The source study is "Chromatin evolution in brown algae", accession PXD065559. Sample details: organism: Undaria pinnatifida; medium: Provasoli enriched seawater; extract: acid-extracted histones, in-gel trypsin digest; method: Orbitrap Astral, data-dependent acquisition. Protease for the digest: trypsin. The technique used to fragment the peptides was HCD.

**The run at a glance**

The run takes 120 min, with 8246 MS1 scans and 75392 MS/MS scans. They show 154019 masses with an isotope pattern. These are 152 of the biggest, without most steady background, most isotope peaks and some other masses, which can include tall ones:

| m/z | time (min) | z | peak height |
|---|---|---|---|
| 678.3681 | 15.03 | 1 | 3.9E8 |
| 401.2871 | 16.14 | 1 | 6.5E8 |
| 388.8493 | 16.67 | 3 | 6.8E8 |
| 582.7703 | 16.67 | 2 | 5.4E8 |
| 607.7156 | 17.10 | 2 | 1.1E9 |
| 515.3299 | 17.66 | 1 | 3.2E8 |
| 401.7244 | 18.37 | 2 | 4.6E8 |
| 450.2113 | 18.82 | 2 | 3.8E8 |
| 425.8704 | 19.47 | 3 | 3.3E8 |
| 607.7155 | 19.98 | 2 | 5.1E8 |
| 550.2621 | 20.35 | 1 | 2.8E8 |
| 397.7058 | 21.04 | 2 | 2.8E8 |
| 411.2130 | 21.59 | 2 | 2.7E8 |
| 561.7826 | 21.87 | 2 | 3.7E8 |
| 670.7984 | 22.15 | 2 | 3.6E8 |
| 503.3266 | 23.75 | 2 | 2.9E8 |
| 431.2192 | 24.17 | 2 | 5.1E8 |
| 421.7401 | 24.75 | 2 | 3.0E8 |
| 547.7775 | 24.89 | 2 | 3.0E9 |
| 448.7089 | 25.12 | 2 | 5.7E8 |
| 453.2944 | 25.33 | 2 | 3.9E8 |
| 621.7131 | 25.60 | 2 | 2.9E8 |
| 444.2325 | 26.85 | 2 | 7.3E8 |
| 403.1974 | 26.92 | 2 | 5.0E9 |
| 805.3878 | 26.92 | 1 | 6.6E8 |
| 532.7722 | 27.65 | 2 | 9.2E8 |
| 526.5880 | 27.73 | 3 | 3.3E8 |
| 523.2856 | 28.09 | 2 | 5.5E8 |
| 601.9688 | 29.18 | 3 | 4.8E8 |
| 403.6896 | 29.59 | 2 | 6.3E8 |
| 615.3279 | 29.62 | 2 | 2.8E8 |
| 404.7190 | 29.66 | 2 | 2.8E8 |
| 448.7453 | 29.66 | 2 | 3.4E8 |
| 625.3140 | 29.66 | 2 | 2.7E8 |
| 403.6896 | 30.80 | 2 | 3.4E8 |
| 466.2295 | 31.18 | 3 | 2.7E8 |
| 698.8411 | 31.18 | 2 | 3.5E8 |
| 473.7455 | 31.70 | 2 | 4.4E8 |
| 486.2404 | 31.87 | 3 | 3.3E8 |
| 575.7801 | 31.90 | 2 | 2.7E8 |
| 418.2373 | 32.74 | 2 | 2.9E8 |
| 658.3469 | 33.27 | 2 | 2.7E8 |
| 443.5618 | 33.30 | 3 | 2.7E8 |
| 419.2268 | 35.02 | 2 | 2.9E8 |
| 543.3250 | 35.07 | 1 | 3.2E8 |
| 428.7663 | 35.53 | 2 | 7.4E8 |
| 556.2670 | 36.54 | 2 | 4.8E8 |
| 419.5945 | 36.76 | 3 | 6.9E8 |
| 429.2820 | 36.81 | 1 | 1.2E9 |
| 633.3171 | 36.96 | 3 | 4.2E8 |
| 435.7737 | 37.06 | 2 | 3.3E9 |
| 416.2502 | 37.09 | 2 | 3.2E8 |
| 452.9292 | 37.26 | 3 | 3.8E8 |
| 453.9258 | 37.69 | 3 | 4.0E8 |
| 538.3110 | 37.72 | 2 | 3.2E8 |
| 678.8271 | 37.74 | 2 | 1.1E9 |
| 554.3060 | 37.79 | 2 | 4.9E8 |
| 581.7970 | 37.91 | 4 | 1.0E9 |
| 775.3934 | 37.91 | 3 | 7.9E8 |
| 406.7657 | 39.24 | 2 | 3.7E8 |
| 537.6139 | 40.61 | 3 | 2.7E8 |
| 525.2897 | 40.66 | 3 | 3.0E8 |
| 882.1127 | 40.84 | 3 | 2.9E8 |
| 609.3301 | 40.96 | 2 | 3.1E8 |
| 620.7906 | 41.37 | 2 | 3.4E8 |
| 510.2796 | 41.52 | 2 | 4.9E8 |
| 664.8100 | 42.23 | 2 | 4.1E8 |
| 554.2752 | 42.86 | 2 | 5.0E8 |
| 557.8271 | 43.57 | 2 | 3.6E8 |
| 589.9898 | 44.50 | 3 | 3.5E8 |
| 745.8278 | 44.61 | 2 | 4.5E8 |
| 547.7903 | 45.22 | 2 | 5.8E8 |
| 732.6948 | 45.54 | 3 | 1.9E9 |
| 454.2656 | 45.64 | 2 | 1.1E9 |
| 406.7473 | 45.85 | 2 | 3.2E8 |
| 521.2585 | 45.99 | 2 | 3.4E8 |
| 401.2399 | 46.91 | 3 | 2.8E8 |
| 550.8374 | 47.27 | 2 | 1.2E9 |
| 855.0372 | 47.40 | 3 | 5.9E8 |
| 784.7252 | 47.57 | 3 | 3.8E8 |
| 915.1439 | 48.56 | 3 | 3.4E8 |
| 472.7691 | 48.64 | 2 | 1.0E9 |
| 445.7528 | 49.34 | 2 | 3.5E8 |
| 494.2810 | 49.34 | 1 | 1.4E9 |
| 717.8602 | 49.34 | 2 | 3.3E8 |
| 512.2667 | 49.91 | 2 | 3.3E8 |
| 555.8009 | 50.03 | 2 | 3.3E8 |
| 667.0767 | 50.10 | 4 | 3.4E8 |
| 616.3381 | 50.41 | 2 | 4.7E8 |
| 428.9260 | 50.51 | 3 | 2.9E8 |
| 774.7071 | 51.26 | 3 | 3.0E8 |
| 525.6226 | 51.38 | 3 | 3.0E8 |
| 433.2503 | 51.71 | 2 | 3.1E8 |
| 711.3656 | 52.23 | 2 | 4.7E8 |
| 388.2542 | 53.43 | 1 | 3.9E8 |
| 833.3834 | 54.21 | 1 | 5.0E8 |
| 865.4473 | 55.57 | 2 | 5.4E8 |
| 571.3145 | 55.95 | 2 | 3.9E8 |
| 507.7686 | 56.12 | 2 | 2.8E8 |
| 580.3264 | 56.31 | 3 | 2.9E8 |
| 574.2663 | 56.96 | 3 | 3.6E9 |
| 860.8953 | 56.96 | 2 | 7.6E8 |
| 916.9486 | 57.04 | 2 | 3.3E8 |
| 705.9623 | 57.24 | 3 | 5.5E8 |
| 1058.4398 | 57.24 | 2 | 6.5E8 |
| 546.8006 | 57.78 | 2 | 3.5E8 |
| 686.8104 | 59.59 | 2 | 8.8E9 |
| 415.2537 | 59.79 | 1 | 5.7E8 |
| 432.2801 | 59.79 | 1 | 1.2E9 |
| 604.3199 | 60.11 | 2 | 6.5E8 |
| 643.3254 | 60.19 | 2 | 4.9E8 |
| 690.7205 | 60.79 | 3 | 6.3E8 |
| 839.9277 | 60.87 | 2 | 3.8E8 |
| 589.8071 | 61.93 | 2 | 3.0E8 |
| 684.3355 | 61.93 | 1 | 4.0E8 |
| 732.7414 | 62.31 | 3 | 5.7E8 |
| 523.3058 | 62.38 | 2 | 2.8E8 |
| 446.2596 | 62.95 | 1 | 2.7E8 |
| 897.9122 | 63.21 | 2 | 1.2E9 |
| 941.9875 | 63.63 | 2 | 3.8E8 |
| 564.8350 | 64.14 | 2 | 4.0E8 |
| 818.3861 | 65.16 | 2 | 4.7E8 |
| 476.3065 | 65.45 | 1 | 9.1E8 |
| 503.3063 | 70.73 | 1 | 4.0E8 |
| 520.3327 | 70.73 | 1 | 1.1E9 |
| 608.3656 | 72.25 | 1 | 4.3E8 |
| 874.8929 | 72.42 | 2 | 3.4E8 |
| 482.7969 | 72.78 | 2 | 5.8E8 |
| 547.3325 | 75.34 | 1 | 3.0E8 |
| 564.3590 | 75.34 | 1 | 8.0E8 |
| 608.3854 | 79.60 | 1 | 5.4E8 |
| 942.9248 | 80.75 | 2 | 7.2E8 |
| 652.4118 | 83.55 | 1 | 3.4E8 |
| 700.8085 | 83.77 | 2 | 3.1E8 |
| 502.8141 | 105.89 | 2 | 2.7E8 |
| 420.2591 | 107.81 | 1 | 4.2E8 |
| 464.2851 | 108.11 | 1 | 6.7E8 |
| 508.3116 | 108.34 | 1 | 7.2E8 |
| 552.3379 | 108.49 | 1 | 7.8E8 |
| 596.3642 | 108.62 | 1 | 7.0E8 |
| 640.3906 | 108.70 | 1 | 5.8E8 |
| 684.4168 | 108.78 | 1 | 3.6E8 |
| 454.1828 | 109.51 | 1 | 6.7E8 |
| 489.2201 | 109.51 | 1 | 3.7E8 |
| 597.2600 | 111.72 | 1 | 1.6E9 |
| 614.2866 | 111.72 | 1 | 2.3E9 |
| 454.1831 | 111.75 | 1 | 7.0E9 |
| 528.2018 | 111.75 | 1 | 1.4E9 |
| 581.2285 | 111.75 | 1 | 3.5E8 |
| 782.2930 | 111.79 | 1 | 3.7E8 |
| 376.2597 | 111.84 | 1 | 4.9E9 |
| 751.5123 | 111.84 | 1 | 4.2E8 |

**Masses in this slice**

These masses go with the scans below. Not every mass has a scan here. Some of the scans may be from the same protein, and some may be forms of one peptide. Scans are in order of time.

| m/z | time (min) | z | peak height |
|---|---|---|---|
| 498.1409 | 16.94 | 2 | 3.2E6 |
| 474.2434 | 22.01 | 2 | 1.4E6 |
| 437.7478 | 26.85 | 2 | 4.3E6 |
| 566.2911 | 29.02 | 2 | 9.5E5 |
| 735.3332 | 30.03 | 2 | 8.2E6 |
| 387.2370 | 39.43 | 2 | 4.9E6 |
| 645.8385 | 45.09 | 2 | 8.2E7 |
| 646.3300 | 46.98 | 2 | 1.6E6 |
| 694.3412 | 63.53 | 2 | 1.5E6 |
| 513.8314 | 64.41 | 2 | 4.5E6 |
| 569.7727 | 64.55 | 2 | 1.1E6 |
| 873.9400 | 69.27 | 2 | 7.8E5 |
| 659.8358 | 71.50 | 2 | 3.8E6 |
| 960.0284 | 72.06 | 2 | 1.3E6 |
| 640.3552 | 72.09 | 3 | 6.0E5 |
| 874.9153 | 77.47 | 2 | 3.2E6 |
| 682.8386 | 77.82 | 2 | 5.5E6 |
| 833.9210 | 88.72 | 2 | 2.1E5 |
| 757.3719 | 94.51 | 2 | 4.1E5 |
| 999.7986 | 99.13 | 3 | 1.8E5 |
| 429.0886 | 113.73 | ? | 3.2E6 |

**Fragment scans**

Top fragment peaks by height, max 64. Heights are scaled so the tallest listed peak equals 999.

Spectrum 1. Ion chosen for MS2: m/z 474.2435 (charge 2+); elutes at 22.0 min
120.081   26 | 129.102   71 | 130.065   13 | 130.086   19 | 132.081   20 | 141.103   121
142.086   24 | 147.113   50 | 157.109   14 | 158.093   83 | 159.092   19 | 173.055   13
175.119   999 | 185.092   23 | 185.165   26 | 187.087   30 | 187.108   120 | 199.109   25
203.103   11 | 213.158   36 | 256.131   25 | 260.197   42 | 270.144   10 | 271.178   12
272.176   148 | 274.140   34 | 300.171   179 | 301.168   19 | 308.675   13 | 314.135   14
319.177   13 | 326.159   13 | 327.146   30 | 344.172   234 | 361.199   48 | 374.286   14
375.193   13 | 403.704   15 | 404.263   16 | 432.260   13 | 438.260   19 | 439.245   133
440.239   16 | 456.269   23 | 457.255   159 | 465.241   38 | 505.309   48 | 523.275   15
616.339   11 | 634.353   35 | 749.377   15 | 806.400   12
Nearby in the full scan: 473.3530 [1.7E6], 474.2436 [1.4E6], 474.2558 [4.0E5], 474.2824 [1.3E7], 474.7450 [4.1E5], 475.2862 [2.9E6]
Peak identities: 147.113 -> y1 +K, 404.263 -> y3 +TR, 505.309 -> y4 +T, 634.353 -> y5 +E, 749.377 -> y6 +D, 375.193 -> y6++, 806.400 -> y7 +G, 403.704 -> y7++, 142.086 -> b1 +[+27.9949]-L, 199.109 -> b2 +G, 314.135 -> b3 +D, 129.102 -> y1-H2O, 130.086 -> y1-NH3, 616.339 -> y5-H2O, 308.675 -> y5-H2O++, 465.241 -> p-H2O++
Putative peptide: [+27.9949]-LGDETTRK, 0.40
Source protein: Photosystem II CP47 reaction center protein (psbB, A0A6B7ILQ8, Scytosiphon promiscuus), if the peptide is right

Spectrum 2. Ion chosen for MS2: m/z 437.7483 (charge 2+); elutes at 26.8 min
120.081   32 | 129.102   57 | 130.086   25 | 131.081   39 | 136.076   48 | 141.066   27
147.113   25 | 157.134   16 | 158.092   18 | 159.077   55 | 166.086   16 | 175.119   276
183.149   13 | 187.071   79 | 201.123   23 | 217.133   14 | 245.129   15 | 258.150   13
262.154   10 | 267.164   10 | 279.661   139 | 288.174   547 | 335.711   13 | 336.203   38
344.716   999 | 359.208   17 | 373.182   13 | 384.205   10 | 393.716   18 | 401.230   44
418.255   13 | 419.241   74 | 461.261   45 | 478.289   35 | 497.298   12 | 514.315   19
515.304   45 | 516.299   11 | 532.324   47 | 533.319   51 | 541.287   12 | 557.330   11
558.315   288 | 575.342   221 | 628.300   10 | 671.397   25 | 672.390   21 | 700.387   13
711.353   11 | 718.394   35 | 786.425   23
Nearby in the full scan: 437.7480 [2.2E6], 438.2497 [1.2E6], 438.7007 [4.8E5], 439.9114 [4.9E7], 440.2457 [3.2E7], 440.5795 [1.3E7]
Peak identities: 175.119 -> y1 +R, 478.289 -> y3 +FR, 575.342 -> y4 +P, 288.174 -> y4++, 344.716 -> y5++ +I, 187.071 -> b2 +AD, 158.092 -> y1-NH3, 461.261 -> y3-NH3, 557.330 -> y4-H2O, 558.315 -> y4-NH3, 279.661 -> y4-NH3++, 671.397 -> y5-NH3, 336.203 -> y5-NH3++, 786.425 -> y6-NH3, 393.716 -> y6-NH3++, 159.077 -> a2, 217.133 -> internal PF-CO, 245.129 -> internal PF, 401.230 -> internal PFR, 514.315 -> internal IPFR, 120.081 -> immonium F
Putative peptide: ADIPFRR, 0.85
Source protein: Photosystem II CP47 reaction center protein (psbB, A0A6B7ILQ8, Scytosiphon promiscuus)

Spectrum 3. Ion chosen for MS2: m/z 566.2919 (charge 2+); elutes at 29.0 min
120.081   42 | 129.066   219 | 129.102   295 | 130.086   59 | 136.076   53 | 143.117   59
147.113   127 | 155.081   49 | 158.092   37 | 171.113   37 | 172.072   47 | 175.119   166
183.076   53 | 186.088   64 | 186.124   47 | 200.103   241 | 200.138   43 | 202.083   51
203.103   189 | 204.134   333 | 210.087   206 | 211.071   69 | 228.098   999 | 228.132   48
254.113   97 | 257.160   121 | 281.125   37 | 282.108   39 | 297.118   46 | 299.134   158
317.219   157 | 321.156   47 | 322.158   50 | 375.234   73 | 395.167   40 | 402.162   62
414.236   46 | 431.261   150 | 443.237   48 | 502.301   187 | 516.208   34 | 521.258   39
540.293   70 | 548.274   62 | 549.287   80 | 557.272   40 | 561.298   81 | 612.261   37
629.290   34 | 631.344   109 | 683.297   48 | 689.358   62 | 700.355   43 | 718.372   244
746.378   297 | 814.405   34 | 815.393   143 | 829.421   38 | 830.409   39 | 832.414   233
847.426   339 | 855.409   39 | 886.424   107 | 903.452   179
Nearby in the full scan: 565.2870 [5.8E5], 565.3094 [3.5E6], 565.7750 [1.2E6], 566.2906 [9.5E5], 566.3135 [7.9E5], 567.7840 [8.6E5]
Peak identities: 175.119 -> y1 +R, 375.234 -> y3 +SI, 561.298 -> y5 +AD, 689.358 -> y6 +Q, 746.378 -> y7 +G, 847.426 -> y8 +T, 172.072 -> b3 +GGG, 158.092 -> y1-NH3, 829.421 -> y8-H2O
Putative peptide: GGGLTGQADSIR, 0.99
Source protein: 30S ribosomal protein S9 (rps9, A0A6B7IKF1, Scytosiphon promiscuus)

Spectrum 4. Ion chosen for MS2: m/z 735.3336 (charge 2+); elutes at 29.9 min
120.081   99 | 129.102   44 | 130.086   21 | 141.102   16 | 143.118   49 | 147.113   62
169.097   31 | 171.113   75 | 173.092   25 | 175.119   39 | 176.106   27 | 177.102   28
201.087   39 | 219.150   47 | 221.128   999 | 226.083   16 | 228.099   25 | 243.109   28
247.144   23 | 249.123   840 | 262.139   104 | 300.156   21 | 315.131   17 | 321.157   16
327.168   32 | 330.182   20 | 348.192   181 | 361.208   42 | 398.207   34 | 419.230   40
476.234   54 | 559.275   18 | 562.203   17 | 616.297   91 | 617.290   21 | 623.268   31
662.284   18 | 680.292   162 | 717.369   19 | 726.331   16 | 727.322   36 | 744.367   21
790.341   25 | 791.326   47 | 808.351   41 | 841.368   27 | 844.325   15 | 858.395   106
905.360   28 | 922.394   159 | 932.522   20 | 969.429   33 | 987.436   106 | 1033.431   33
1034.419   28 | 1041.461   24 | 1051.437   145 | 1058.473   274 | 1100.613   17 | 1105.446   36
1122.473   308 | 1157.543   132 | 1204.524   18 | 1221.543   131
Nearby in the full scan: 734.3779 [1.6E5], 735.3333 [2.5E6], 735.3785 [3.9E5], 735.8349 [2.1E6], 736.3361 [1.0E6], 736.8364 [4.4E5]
Peak identities: 147.113 -> y1 +K, 262.139 -> y2 +S[+27.9949], 361.208 -> y3 +V, 476.234 -> y4 +D, 623.268 -> y5 +M[+15.9949], 680.292 -> y6 +G, 808.351 -> y7 +Q, 922.394 -> y8 +N, 1051.437 -> y9 +E, 1122.473 -> y10 +A, 1221.543 -> y11 +V, 249.123 -> b2 +TF, 348.192 -> b3 +V, 419.230 -> b4 +A, 129.102 -> y1-H2O, 130.086 -> y1-NH3, 559.275 -> y5-CH4SO, 616.297 -> y6-CH4SO, 662.284 -> y6-H2O, 790.341 -> y7-H2O, 791.326 -> y7-NH3, 858.395 -> y8-CH4SO, 905.360 -> y8-NH3, 987.436 -> y9-CH4SO, 1033.431 -> y9-H2O, 1034.419 -> y9-NH3, 1058.473 -> y10-CH4SO, 1105.446 -> y10-NH3, 1157.543 -> y11-CH4SO, 1204.524 -> y11-NH3, 330.182 -> b3-H2O, 221.128 -> a2, 726.331 -> p-H2O++, 143.118 -> internal VA-CO, 171.113 -> internal VA, 173.092 -> internal AE-CO, 201.087 -> internal AE, 219.150 -> internal FV-CO, 243.109 -> internal NQ, 247.144 -> internal FV, 300.156 -> internal VAE, 315.131 -> internal AEN, 120.081 -> immonium F
Putative peptide: TFVAENQGM[+15.9949]DVS[+27.9949]K, 0.90
Source protein: Malate dehydrogenase (malate dehydrogenase, A0A097IUL2, Undaria pinnatifida)

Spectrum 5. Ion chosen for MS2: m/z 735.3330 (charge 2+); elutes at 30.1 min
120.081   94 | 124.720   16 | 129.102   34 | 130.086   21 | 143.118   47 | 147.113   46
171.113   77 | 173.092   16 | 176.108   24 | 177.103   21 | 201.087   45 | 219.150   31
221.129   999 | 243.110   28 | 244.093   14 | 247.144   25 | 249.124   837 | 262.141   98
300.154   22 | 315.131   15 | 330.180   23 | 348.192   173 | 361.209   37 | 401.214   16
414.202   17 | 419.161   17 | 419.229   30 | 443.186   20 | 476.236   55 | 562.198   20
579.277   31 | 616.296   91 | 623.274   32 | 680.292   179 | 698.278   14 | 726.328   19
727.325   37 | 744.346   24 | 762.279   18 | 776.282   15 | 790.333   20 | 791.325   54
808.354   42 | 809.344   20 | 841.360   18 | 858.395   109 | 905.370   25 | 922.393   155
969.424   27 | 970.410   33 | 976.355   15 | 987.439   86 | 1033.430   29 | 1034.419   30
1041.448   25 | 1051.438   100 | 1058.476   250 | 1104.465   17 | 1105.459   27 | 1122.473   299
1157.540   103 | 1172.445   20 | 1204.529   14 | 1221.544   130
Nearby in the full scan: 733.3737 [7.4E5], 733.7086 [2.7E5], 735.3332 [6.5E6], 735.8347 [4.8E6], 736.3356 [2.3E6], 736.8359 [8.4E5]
Same precursor as scan 4 and at about the same time. Shared peaks include that scan's y4, y5, y6, y7, y8, y9, y10 and y11.
Peak identities: 147.113 -> y1 +K, 262.141 -> y2 +S[+27.9949], 361.209 -> y3 +V, 476.236 -> y4 +D, 623.274 -> y5 +M[+15.9949], 680.292 -> y6 +G, 808.354 -> y7 +Q, 922.393 -> y8 +N, 1051.438 -> y9 +E, 1122.473 -> y10 +A, 1221.544 -> y11 +V, 249.124 -> b2 +TF, 348.192 -> b3 +V, 419.229 -> b4 +A, 129.102 -> y1-H2O, 130.086 -> y1-NH3, 616.296 -> y6-CH4SO, 791.325 -> y7-NH3, 858.395 -> y8-CH4SO, 905.370 -> y8-NH3, 987.439 -> y9-CH4SO, 1033.430 -> y9-H2O, 1034.419 -> y9-NH3, 1058.476 -> y10-CH4SO, 1104.465 -> y10-H2O, 1157.540 -> y11-CH4SO, 330.180 -> b3-H2O, 221.129 -> a2, 726.328 -> p-H2O++, 143.118 -> internal VA-CO, 171.113 -> internal VA, 173.092 -> internal AE-CO, 201.087 -> internal AE, 219.150 -> internal FV-CO, 243.110 -> internal NQ, 244.093 -> internal EN, 247.144 -> internal FV, 300.154 -> internal VAE, 315.131 -> internal AEN, 414.202 -> internal VAEN, 419.161 -> internal GM[+15.9949]DV, 443.186 -> internal AENQ, 120.081 -> immonium F
Putative peptide: TFVAENQGM[+15.9949]DVS[+27.9949]K, 0.90
Source protein: Malate dehydrogenase (malate dehydrogenase, A0A097IUL2, Undaria pinnatifida)

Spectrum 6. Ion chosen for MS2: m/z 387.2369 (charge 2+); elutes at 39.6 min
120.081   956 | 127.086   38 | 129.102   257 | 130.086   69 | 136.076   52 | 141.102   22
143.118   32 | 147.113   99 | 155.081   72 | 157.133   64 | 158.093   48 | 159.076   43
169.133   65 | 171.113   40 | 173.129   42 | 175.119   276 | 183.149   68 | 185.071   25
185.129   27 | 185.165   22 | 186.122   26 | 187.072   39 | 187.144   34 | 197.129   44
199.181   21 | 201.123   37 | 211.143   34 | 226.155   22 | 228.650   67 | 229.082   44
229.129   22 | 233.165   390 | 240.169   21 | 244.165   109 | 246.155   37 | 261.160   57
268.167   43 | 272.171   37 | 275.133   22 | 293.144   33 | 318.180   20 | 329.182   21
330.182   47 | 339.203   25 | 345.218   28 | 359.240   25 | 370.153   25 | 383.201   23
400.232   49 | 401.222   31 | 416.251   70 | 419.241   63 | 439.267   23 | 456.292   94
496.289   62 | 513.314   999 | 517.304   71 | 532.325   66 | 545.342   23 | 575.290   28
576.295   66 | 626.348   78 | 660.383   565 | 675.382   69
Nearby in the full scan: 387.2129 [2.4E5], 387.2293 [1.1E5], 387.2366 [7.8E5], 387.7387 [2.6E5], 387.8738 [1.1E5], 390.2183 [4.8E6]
Peak identities: 175.119 -> y1 +R, 246.155 -> y2 +A, 359.240 -> y3 +I, 456.292 -> y4 +P, 228.650 -> y4++, 513.314 -> y5 +G, 660.383 -> y6 +F, 261.160 -> b2 +IF, 318.180 -> b3 +G, 158.093 -> y1-NH3, 229.129 -> y2-NH3, 439.267 -> y4-NH3, 496.289 -> y5-NH3, 233.165 -> a2, 127.086 -> internal GP-CO, 155.081 -> internal GP, 157.133 -> internal IA-CO, 183.149 -> internal PI-CO, 185.129 -> internal IA, 211.143 -> internal PI, 268.167 -> internal GPI, 339.203 -> internal GPIA, 120.081 -> immonium F
Putative peptide: IFGPIAR, 0.99
Source protein: 50S ribosomal protein L14 (rpl14, A0A6B7IIM0, Scytosiphon promiscuus)

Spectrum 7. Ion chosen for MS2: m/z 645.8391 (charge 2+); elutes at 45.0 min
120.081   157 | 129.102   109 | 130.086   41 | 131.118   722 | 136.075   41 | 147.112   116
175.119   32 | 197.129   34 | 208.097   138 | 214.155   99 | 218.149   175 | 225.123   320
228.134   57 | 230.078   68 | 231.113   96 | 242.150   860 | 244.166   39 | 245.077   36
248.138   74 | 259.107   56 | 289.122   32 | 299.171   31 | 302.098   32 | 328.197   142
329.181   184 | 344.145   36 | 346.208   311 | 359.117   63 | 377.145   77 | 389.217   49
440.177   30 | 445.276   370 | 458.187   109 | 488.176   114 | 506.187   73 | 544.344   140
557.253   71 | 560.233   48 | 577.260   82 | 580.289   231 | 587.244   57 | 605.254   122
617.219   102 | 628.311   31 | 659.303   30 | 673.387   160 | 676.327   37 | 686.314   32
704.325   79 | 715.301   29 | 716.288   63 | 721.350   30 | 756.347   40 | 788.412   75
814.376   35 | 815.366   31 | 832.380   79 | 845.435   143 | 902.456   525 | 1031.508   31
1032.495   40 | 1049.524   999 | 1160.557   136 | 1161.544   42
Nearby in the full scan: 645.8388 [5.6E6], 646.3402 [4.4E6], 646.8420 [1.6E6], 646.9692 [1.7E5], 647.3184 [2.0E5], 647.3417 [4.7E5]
Peak identities: 147.112 -> y1 +K, 218.149 -> y2 +A, 346.208 -> y3 +Q, 445.276 -> y4 +V, 544.344 -> y5 +V, 673.387 -> y6 +E, 788.412 -> y7 +D, 845.435 -> y8 +G, 902.456 -> y9 +G, 1049.524 -> y10 +F, 242.150 -> b2 +IQ, 389.217 -> b3 +F, 129.102 -> y1-H2O, 130.086 -> y1-NH3, 328.197 -> y3-H2O, 329.181 -> y3-NH3, 1031.508 -> y10-H2O, 1032.495 -> y10-NH3, 1160.557 -> y11-NH3, 580.289 -> y11-H2O++, 225.123 -> b2-NH3, 214.155 -> a2, 228.134 -> internal VQ, 230.078 -> internal GGD, 245.077 -> internal DE, 299.171 -> internal VQA, 302.098 -> internal GDE, 344.145 -> internal DEV, 359.117 -> internal GGDE, 377.145 -> internal FGGD, 120.081 -> immonium F
Putative peptide: IQFGGDEVVQAK, 0.99
Source protein: Malate dehydrogenase (malate dehydrogenase, A0A097IUL2, Undaria pinnatifida)

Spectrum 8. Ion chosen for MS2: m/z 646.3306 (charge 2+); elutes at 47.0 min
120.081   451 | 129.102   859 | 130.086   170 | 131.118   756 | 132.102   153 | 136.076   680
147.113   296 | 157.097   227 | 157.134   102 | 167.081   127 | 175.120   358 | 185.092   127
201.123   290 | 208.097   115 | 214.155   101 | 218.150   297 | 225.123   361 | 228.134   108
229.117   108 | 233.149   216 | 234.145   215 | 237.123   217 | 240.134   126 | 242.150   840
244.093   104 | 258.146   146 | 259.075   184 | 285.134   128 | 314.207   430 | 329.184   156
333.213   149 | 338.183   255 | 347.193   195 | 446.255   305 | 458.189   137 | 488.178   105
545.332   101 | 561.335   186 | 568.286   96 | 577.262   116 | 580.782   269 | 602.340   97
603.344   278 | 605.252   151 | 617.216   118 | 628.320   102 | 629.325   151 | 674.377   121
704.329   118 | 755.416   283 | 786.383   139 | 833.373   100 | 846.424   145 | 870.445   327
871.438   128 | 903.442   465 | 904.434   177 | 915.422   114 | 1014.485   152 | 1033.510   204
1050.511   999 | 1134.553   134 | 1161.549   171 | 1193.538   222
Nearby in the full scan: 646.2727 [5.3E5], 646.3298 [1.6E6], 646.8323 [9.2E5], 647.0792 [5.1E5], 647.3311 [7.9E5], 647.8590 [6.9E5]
Relative to scan 7, the neutral mass is about 0.98 Da heavier. Shared peaks include scan 7's b2, y1 and y2. Shifted by that mass: that scan's y3 to 347.193, y5 to 545.332, y6 to 674.377, y8 to 846.424, y9 to 903.442.
Peak identities: 147.113 -> y1 +K, 218.150 -> y2 +A, 347.193 -> y3 +Q[+0.9840], 545.332 -> y5 +VV, 674.377 -> y6 +E, 846.424 -> y8 +GD, 903.442 -> y9 +G, 1050.511 -> y10 +F, 242.150 -> b2 +IQ, 129.102 -> y1-H2O, 130.086 -> y1-NH3, 201.123 -> y2-NH3, 329.184 -> y3-H2O, 1161.549 -> y11-NH3, 580.782 -> y11-H2O++, 225.123 -> b2-NH3, 214.155 -> a2, 120.081 -> immonium F
Putative peptide: IQFGGDEVVQ[+0.9840]AK, 0.99
Source protein: Malate dehydrogenase (malate dehydrogenase, A0A097IUL2, Undaria pinnatifida)

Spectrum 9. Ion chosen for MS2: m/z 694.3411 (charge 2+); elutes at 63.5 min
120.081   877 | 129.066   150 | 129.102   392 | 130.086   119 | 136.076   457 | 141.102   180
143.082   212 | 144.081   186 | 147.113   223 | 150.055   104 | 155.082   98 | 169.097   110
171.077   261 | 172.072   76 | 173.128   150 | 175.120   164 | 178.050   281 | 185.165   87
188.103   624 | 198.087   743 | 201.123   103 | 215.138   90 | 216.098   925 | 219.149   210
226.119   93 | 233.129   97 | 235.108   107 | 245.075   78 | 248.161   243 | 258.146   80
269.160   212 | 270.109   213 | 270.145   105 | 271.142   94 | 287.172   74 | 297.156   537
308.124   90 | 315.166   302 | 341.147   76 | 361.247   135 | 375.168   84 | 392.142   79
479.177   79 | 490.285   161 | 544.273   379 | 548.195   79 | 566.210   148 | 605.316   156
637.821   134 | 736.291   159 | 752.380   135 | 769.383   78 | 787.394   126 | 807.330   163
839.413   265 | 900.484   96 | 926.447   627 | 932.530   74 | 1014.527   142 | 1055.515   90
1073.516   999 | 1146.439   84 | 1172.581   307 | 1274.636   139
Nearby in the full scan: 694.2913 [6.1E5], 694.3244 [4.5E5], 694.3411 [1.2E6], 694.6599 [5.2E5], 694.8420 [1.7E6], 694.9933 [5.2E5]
Peak identities: 147.113 -> y1 +K, 248.161 -> y2 +T, 361.247 -> y3 +I, 490.285 -> y4 +E, 605.316 -> y5 +D, 752.380 -> y6 +F, 839.413 -> y7 +S, 926.447 -> y8 +S, 1073.516 -> y9 +F, 1172.581 -> y10 +V, 216.098 -> b2 +NT, 315.166 -> b3 +V, 129.102 -> y1-H2O, 130.086 -> y1-NH3, 198.087 -> b2-H2O, 297.156 -> b3-H2O, 188.103 -> a2, 287.172 -> a3, 173.128 -> internal TV-CO, 201.123 -> internal TV, 215.138 -> internal IT, 235.108 -> internal FS, 245.075 -> internal DE, 479.177 -> internal SFDE, 120.081 -> immonium F
Putative peptide: NTVFSSFDEITK, 0.99
Source protein: Large ribosomal subunit protein uL2m (rpl2, A0A6B7IJE3, Scytosiphon promiscuus)

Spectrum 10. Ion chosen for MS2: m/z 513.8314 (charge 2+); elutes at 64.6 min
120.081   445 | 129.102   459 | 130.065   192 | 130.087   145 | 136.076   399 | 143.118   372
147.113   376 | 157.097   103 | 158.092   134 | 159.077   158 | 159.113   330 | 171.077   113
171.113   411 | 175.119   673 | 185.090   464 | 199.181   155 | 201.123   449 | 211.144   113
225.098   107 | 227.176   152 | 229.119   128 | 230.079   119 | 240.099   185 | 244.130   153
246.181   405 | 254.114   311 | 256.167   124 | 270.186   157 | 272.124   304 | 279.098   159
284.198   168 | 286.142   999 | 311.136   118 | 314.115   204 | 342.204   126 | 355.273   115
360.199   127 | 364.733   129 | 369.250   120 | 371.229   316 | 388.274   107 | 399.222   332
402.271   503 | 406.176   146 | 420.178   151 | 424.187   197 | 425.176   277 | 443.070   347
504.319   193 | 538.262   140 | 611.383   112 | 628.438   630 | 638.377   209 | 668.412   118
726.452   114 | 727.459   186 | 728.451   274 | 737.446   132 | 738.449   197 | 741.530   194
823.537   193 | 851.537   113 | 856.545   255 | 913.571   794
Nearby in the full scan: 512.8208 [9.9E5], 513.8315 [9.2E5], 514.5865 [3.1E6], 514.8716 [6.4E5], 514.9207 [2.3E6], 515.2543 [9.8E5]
Peak identities: 147.113 -> y1 +K, 246.181 -> y2 +V, 402.271 -> y4 +GV, 628.438 -> y6 +II, 741.530 -> y7 +I, 856.545 -> y8 +D, 913.571 -> y9 +G, 171.113 -> b2 +LG, 286.142 -> b3 +D, 399.222 -> b4 +I, 129.102 -> y1-H2O, 130.087 -> y1-NH3, 143.118 -> a2, 371.229 -> a4, 256.167 -> internal GVV, 284.198 -> internal IIG, 342.204 -> internal DII, 369.250 -> internal IGVV
Putative peptide: LGDIIIGVVK, 0.99
Source protein: 50S ribosomal protein L14 (rpl14, A0A6B7IIM0, Scytosiphon promiscuus)

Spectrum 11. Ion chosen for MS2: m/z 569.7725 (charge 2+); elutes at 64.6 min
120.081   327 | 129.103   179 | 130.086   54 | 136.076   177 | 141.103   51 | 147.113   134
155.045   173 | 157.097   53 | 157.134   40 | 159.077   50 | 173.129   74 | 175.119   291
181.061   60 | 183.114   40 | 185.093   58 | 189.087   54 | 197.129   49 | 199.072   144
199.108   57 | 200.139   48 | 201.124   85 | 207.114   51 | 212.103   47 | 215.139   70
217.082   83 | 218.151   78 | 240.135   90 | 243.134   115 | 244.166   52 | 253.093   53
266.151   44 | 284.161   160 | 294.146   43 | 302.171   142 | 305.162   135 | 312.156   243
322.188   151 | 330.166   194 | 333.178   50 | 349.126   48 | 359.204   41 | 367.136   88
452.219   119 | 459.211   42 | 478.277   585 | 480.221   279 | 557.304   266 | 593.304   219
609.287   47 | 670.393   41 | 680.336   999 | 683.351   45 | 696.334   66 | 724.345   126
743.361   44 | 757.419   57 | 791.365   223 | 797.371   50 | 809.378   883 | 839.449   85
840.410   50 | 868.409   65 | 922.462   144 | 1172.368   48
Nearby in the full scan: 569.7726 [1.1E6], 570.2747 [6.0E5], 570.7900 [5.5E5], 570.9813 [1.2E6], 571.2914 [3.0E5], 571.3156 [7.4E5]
Peak identities: 175.119 -> y1 +R, 322.188 -> y2 +F, 478.277 -> y4 +GV, 593.304 -> y5 +D, 680.336 -> y6 +S, 809.378 -> y7 +E, 922.462 -> y8 +L, 217.082 -> b2 +[+27.9949]-TS, 330.166 -> b3 +L, 459.211 -> b4 +E, 305.162 -> y2-NH3, 791.365 -> y7-H2O, 199.072 -> b2-H2O, 312.156 -> b3-H2O, 189.087 -> a2, 302.171 -> a3, 129.103 -> internal GV-CO, 157.097 -> internal GV, 173.129 -> internal SL-CO, 183.114 -> internal SL-H2O, 201.124 -> internal SL, 215.139 -> internal LE-CO, 243.134 -> internal LE, 120.081 -> immonium F
Putative peptide: [+27.9949]-TSLESDGVFR, 0.85
Source protein: Photosystem II CP47 reaction center protein (psbB, A0A6B7ILQ8, Scytosiphon promiscuus)

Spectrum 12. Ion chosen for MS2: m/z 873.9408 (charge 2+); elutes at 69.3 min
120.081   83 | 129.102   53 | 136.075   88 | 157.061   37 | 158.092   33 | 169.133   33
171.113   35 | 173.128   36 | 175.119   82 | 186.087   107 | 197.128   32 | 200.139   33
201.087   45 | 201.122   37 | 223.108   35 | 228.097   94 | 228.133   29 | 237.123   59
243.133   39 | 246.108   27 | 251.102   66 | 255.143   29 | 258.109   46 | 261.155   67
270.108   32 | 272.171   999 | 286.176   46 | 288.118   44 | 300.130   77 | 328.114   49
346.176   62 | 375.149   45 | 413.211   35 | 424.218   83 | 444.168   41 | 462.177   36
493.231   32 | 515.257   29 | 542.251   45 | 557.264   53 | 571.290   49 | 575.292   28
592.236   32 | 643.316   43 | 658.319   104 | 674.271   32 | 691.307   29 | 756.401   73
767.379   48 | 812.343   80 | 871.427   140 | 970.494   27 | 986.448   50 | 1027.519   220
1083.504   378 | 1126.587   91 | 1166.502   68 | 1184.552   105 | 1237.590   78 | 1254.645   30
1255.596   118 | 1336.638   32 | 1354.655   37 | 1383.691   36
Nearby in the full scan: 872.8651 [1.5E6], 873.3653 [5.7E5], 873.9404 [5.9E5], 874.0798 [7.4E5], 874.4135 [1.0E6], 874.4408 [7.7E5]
Peak identities: 261.155 -> y3 +GGK, 424.218 -> y4 +Y, 571.290 -> y5 +F, 658.319 -> y6 +S, 871.427 -> y8 +NV, 970.494 -> y9 +V, 1027.519 -> y10 +G, 1126.587 -> y11 +V, 1254.645 -> y12 +Q, 1383.691 -> y13 +E, 251.102 -> b2 +YS, 493.231 -> b4 +IE, 129.102 -> y1-H2O, 346.176 -> b3-H2O, 223.108 -> a2, 120.081 -> immonium F, 136.075 -> immonium Y
Putative peptide: YSIEQVGVNVSFYGGK, 0.99
Source protein: Photosystem II CP47 reaction center protein (psbB, A0A6B7ILQ8, Scytosiphon promiscuus)

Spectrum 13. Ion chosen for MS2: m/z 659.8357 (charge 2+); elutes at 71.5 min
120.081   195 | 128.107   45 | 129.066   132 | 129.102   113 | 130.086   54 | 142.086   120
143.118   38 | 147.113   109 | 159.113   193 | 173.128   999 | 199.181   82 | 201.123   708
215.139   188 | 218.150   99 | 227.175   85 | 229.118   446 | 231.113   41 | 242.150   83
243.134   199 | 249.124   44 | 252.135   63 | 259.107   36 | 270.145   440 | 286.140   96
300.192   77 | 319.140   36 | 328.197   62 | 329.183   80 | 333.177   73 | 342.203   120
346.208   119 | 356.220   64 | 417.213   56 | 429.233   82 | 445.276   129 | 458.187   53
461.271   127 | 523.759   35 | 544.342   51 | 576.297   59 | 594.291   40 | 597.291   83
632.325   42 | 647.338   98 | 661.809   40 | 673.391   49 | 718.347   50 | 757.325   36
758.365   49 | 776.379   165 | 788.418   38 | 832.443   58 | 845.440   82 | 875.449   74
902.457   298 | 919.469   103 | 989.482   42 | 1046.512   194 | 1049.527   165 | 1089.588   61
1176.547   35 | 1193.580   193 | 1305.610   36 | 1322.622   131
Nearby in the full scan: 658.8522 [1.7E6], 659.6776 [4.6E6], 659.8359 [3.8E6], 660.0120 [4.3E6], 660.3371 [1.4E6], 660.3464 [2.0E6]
Against scan 7, the neutral mass is about 27.99 Da heavier. The peaks in common include scan 7's y3, y4, y5, y6, y7, y8, y9 and y10. Shifted by that mass: scan 7's b2 to 270.145, b3 to 417.213.
Peak identities: 147.113 -> y1 +K, 218.150 -> y2 +A, 346.208 -> y3 +Q, 445.276 -> y4 +V, 544.342 -> y5 +V, 673.391 -> y6 +E, 788.418 -> y7 +D, 845.440 -> y8 +G, 902.457 -> y9 +G, 1049.527 -> y10 +F, 142.086 -> b1 +[+27.9949]-I, 270.145 -> b2 +Q, 417.213 -> b3 +F, 129.102 -> y1-H2O, 130.086 -> y1-NH3, 201.123 -> y2-NH3, 328.197 -> y3-H2O, 329.183 -> y3-NH3, 252.135 -> b2-H2O, 242.150 -> a2, 120.081 -> immonium F
Putative peptide: [+27.9949]-IQFGGDEVVQAK, 0.90
Source protein: Malate dehydrogenase (malate dehydrogenase, A0A097IUL2, Undaria pinnatifida)

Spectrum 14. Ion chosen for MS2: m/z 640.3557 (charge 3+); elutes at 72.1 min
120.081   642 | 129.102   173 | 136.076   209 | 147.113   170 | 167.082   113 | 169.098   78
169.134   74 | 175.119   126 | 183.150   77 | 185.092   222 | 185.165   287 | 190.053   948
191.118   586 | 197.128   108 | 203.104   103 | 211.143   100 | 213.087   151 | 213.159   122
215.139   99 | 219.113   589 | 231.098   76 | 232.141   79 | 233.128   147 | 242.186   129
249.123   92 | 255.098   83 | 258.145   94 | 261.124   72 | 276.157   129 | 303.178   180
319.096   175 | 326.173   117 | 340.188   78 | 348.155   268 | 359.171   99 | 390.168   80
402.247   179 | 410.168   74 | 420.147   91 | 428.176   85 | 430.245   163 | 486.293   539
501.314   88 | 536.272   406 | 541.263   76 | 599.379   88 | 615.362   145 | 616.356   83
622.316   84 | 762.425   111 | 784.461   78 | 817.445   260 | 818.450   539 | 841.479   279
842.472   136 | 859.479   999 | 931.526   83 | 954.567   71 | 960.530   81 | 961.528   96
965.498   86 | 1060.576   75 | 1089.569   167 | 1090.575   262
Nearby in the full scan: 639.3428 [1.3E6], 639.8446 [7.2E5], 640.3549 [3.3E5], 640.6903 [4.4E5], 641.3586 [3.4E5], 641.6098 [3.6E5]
Peak identities: 147.113 -> y1 +K, 276.157 -> y2 +E, 486.293 -> y4 +PL, 599.379 -> y5 +L, 784.461 -> y7 +NA, 841.479 -> y8 +G, 954.567 -> y9 +I, 213.159 -> b2 +IV, 965.498 -> b10, 129.102 -> y1-H2O, 258.145 -> y2-H2O, 622.316 -> b7-H2O, 818.450 -> b9-H2O, 1060.576 -> b11-H2O, 185.165 -> a2, 326.173 -> internal PVE, 340.188 -> internal PLE
Putative peptide: IVSGPDAPVEIGNALPLEK, 0.90
Source protein: Large ribosomal subunit protein uL2m (rpl2, A0A6B7IJE3, Scytosiphon promiscuus)

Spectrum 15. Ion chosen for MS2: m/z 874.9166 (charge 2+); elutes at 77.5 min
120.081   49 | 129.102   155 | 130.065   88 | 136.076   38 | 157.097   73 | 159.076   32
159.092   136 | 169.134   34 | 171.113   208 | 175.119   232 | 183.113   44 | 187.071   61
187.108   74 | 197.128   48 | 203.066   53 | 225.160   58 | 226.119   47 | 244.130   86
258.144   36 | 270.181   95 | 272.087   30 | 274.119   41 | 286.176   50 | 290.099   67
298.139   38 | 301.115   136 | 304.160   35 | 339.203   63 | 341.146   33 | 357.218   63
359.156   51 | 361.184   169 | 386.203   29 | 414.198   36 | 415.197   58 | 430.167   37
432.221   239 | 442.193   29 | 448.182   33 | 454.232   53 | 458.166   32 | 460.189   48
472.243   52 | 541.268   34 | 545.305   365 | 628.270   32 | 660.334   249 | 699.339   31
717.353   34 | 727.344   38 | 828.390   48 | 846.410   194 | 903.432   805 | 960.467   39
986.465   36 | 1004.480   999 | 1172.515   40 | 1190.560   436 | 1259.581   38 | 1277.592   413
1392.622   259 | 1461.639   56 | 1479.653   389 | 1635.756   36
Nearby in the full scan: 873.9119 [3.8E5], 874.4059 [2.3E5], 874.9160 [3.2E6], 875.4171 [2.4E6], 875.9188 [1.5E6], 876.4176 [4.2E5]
Peak identities: 175.119 -> y1 +R, 304.160 -> y2 +E, 361.184 -> y3 +G, 432.221 -> y4 +A, 545.305 -> y5 +I, 660.334 -> y6 +D, 1004.480 -> y9 +TGW, 1190.560 -> y10 +W, 1277.592 -> y11 +S, 1392.622 -> y12 +D, 1479.653 -> y13 +S, 1635.756 -> y15 +GV, 171.113 -> b2 +LG, 270.181 -> b3 +V, 357.218 -> b4 +S, 472.243 -> b5 +D, 846.410 -> b8 +SWT, 903.432 -> b9 +G, 415.197 -> y4-NH3, 986.465 -> y9-H2O, 1259.581 -> y11-H2O, 1461.639 -> y13-H2O, 339.203 -> b4-H2O, 454.232 -> b5-H2O, 541.268 -> b6-H2O, 727.344 -> b7-H2O, 828.390 -> b8-H2O, 129.102 -> internal GV-CO, 157.097 -> internal GV, 159.076 -> internal TG, 187.071 -> internal GE, 187.108 -> internal VS, 203.066 -> internal SD, 226.119 -> internal GVS-H2O, 244.130 -> internal GVS, 272.087 -> internal SDS-H2O, 274.119 -> internal SW, 290.099 -> internal SDS, 359.156 -> internal GVSD, 159.092 -> immonium W
Putative peptide: LGVSDSWTGWDIAGER, 0.99
Source protein: Photosystem II CP47 reaction center protein (psbB, A0A6B7ILQ8, Scytosiphon promiscuus)

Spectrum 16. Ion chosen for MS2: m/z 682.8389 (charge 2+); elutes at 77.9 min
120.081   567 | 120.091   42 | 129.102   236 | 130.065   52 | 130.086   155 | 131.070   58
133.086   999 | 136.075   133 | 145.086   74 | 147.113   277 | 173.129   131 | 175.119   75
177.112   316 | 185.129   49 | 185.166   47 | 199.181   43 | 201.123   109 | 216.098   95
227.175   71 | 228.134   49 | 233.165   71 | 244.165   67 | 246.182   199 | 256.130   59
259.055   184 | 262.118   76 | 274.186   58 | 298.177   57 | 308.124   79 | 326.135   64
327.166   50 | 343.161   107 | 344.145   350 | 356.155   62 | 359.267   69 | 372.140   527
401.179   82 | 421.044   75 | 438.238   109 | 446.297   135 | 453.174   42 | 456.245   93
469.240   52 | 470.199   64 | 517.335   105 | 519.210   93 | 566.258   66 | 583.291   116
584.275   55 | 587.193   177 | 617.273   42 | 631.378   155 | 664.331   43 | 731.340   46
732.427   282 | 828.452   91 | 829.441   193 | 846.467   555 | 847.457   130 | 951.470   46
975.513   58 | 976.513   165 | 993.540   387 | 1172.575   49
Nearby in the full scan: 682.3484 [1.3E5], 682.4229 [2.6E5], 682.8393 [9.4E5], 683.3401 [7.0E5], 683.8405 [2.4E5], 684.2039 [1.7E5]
Peak identities: 147.113 -> y1 +K, 246.182 -> y2 +V, 359.267 -> y3 +I, 446.297 -> y4 +S, 517.335 -> y5 +A, 631.378 -> y6 +N, 732.427 -> y7 +T, 846.467 -> y8 +N, 993.540 -> y9 +F, 259.055 -> b2 +[+27.9949]-DD, 372.140 -> b3 +L, 519.210 -> b4 +F, 129.102 -> y1-H2O, 130.086 -> y1-NH3, 828.452 -> y8-H2O, 829.441 -> y8-NH3, 976.513 -> y9-NH3, 344.145 -> a3, 173.129 -> internal SI-CO, 201.123 -> internal SI, 216.098 -> internal NT, 262.118 -> internal FN, 401.179 -> internal NTNA, 120.081 -> immonium F
Putative peptide: [+27.9949]-DDLFNTNASIVK, 0.90
Source protein: Malate dehydrogenase (malate dehydrogenase, A0A097IUL2, Undaria pinnatifida)

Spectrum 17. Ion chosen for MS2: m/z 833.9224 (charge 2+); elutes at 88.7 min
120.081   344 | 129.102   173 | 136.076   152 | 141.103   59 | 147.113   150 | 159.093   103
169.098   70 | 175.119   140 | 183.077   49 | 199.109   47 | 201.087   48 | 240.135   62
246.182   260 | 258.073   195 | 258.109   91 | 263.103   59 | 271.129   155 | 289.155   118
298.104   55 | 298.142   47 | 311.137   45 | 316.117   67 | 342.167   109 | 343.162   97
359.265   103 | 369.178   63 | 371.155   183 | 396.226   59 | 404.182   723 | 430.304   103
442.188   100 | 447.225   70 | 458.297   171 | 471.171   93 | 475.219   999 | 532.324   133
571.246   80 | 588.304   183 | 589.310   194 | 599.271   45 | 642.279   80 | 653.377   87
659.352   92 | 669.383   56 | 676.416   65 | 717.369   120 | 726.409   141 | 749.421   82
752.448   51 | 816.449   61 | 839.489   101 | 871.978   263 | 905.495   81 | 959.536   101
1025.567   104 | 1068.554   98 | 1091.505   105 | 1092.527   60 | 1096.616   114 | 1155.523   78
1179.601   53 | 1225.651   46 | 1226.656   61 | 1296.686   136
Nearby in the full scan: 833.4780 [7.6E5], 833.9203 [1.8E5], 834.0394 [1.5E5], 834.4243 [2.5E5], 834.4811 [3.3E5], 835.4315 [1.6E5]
Peak identities: 175.119 -> y1 +R, 532.324 -> y4 +PIF, 669.383 -> y5 +H, 726.409 -> y6 +G, 839.489 -> y7 +L, 1025.567 -> y8 +W, 1096.616 -> y9 +A, 1225.651 -> y10 +E, 1296.686 -> y11 +A, 258.073 -> b3 +[+27.9949]-GDG, 371.155 -> b4 +I, 442.188 -> b5 +A, 642.279 -> b7 +EA, 343.162 -> a4, 120.081 -> immonium F, 159.093 -> immonium W, 1226.656 -> y10 isotope
Putative peptide: [+27.9949]-GDGIAEAWLGHPIFR, 0.85
Source protein: Photosystem II CP47 reaction center protein (psbB, A0A6B7ILQ8, Scytosiphon promiscuus)

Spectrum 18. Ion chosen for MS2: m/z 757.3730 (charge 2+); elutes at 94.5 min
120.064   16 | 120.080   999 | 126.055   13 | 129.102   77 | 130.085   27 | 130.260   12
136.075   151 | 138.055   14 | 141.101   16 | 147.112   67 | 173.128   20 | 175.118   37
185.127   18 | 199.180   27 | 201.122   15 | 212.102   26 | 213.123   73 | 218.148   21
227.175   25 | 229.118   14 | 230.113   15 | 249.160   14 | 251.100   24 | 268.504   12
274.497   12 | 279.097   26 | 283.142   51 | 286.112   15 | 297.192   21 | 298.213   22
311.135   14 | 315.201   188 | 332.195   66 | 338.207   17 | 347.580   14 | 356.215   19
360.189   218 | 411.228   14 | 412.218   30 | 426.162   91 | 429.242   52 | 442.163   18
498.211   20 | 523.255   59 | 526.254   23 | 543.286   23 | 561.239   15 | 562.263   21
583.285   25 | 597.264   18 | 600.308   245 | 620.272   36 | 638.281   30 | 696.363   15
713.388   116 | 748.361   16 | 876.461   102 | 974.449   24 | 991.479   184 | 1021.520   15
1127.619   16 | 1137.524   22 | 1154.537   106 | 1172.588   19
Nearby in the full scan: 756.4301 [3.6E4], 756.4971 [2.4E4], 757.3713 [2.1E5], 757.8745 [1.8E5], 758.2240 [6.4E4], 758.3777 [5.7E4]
Peak identities: 147.112 -> y1 +K, 218.148 -> y2 +A, 315.201 -> y3 +P, 429.242 -> y4 +N, 543.286 -> y5 +N, 600.308 -> y6 +G, 713.388 -> y7 +I, 876.461 -> y8 +Y, 991.479 -> y9 +D, 1154.537 -> y10 +Y, 213.123 -> b2 +[+27.9949]-LA, 360.189 -> b3 +F, 523.255 -> b4 +Y, 638.281 -> b5 +D, 129.102 -> y1-H2O, 130.085 -> y1-NH3, 201.122 -> y2-NH3, 297.192 -> y3-H2O, 412.218 -> y4-NH3, 526.254 -> y5-NH3, 583.285 -> y6-NH3, 696.363 -> y7-NH3, 974.449 -> y9-NH3, 1137.524 -> y10-NH3, 620.272 -> b5-H2O, 185.127 -> a2, 332.195 -> a3, 748.361 -> p-H2O++, 212.102 -> internal NP, 251.100 -> internal YD-CO, 279.097 -> internal YD, 283.142 -> internal FY-CO, 286.112 -> internal GNN, 311.135 -> internal FY, 426.162 -> internal FYD, 120.080 -> immonium F, 136.075 -> immonium Y
Putative peptide: [+27.9949]-LAFYDYIGNNPAK, 0.90
Source protein: Photosystem II CP47 reaction center protein (psbB, A0A6B7ILQ8, Scytosiphon promiscuus)

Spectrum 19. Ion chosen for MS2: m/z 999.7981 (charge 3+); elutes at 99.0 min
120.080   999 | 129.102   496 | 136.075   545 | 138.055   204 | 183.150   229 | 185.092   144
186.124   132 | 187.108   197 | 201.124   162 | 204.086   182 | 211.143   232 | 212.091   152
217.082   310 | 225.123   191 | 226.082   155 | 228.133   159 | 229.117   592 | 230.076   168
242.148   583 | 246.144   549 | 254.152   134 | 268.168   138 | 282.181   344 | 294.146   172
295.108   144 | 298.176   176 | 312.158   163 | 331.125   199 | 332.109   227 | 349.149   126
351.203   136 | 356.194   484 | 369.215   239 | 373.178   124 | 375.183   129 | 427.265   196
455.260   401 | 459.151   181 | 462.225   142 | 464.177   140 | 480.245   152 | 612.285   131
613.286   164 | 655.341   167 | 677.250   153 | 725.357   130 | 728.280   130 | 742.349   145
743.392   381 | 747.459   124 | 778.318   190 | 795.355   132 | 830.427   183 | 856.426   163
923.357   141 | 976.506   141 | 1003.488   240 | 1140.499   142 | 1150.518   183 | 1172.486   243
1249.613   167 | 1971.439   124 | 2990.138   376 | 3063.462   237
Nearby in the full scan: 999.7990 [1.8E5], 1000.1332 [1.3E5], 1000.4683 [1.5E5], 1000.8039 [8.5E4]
Peak identities: 246.144 -> y2 +NL, 375.183 -> y3 +E, 462.225 -> y4 +S, 743.392 -> y7 +PLA, 830.427 -> y8 +S, 242.148 -> b2 +LQ, 356.194 -> b3 +N, 455.260 -> b4 +V, 655.341 -> b6 +AE, 856.426 -> b8 +SN, 1003.488 -> b9 +F, 1150.518 -> b10 +M[+15.9949], 1249.613 -> b11 +V, 228.133 -> y2-H2O, 229.117 -> y2-NH3, 225.123 -> b2-NH3, 725.357 -> b7-NH3, 427.265 -> a4, 282.181 -> internal PLA, 298.176 -> internal SPL, 331.125 -> internal ESN, 349.149 -> internal SNF, 369.215 -> internal SPLA, 120.080 -> immonium F
Putative peptide: LQNVAESNFM[+15.9949]VFANDNDIESPLASENL, 0.99
Source protein: Ycf54 (ycf54, A0A6B7IL37, Scytosiphon promiscuus)

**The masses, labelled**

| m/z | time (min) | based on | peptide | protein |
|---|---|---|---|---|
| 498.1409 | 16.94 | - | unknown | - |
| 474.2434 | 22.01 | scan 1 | [+27.9949]-LGDETTRK (only a guess) | psbB, if the peptide is right |
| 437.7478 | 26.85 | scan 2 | ADIPFRR | psbB |
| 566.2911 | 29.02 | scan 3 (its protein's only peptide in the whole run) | GGGLTGQADSIR | rps9 (rests on one peptide) |
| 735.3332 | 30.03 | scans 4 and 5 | TFVAENQGM[+15.9949]DVS[+27.9949]K | malate dehydrogenase |
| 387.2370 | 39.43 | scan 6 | IFGPIAR | rpl14 |
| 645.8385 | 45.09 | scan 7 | IQFGGDEVVQAK | malate dehydrogenase |
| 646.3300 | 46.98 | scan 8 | IQFGGDEVVQ[+0.9840]AK | malate dehydrogenase |
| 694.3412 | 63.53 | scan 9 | NTVFSSFDEITK | rpl2 |
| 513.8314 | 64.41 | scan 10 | LGDIIIGVVK | rpl14 |
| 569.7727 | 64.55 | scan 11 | [+27.9949]-TSLESDGVFR | psbB |
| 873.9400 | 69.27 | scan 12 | YSIEQVGVNVSFYGGK | psbB |
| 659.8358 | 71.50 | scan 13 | [+27.9949]-IQFGGDEVVQAK | malate dehydrogenase |
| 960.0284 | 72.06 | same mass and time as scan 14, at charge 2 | IVSGPDAPVEIGNALPLEK | rpl2 |
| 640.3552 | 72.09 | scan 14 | IVSGPDAPVEIGNALPLEK | rpl2 |
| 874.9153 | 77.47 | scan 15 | LGVSDSWTGWDIAGER | psbB |
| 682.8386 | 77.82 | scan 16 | [+27.9949]-DDLFNTNASIVK | malate dehydrogenase |
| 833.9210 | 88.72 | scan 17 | [+27.9949]-GDGIAEAWLGHPIFR | psbB |
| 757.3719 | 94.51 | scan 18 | [+27.9949]-LAFYDYIGNNPAK | psbB |
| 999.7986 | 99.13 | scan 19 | LQNVAESNFM[+15.9949]VFANDNDIESPLASENL | ycf54 |
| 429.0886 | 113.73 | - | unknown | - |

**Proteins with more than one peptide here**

- Scans 2, 11, 12, 15, 17 and 18: 6 peptides of Photosystem II CP47 reaction center protein (psbB, A0A6B7ILQ8, Scytosiphon promiscuus). These scans cover residues 69-84, 310-322, 334-348, 380-386, 391-406 and 436-445 of its 510 residues. Scan 1 may belong here too.
- Scans 4, 5, 7, 8, 13 and 16: 3 peptides of Malate dehydrogenase (malate dehydrogenase, A0A097IUL2, Undaria pinnatifida). These scans cover residues 124-135, 192-204 and 242-253 of its 349 residues.
- Scans 6 and 10: 2 peptides of 50S ribosomal protein L14 (rpl14, A0A6B7IIM0, Scytosiphon promiscuus). These scans cover residues 34-43 and 97-103 of its 121 residues.
- Scans 9 and 14: 2 peptides of Large ribosomal subunit protein uL2m (rpl2, A0A6B7IJE3, Scytosiphon promiscuus). These scans cover residues 15-26 and 116-134 of its 275 residues.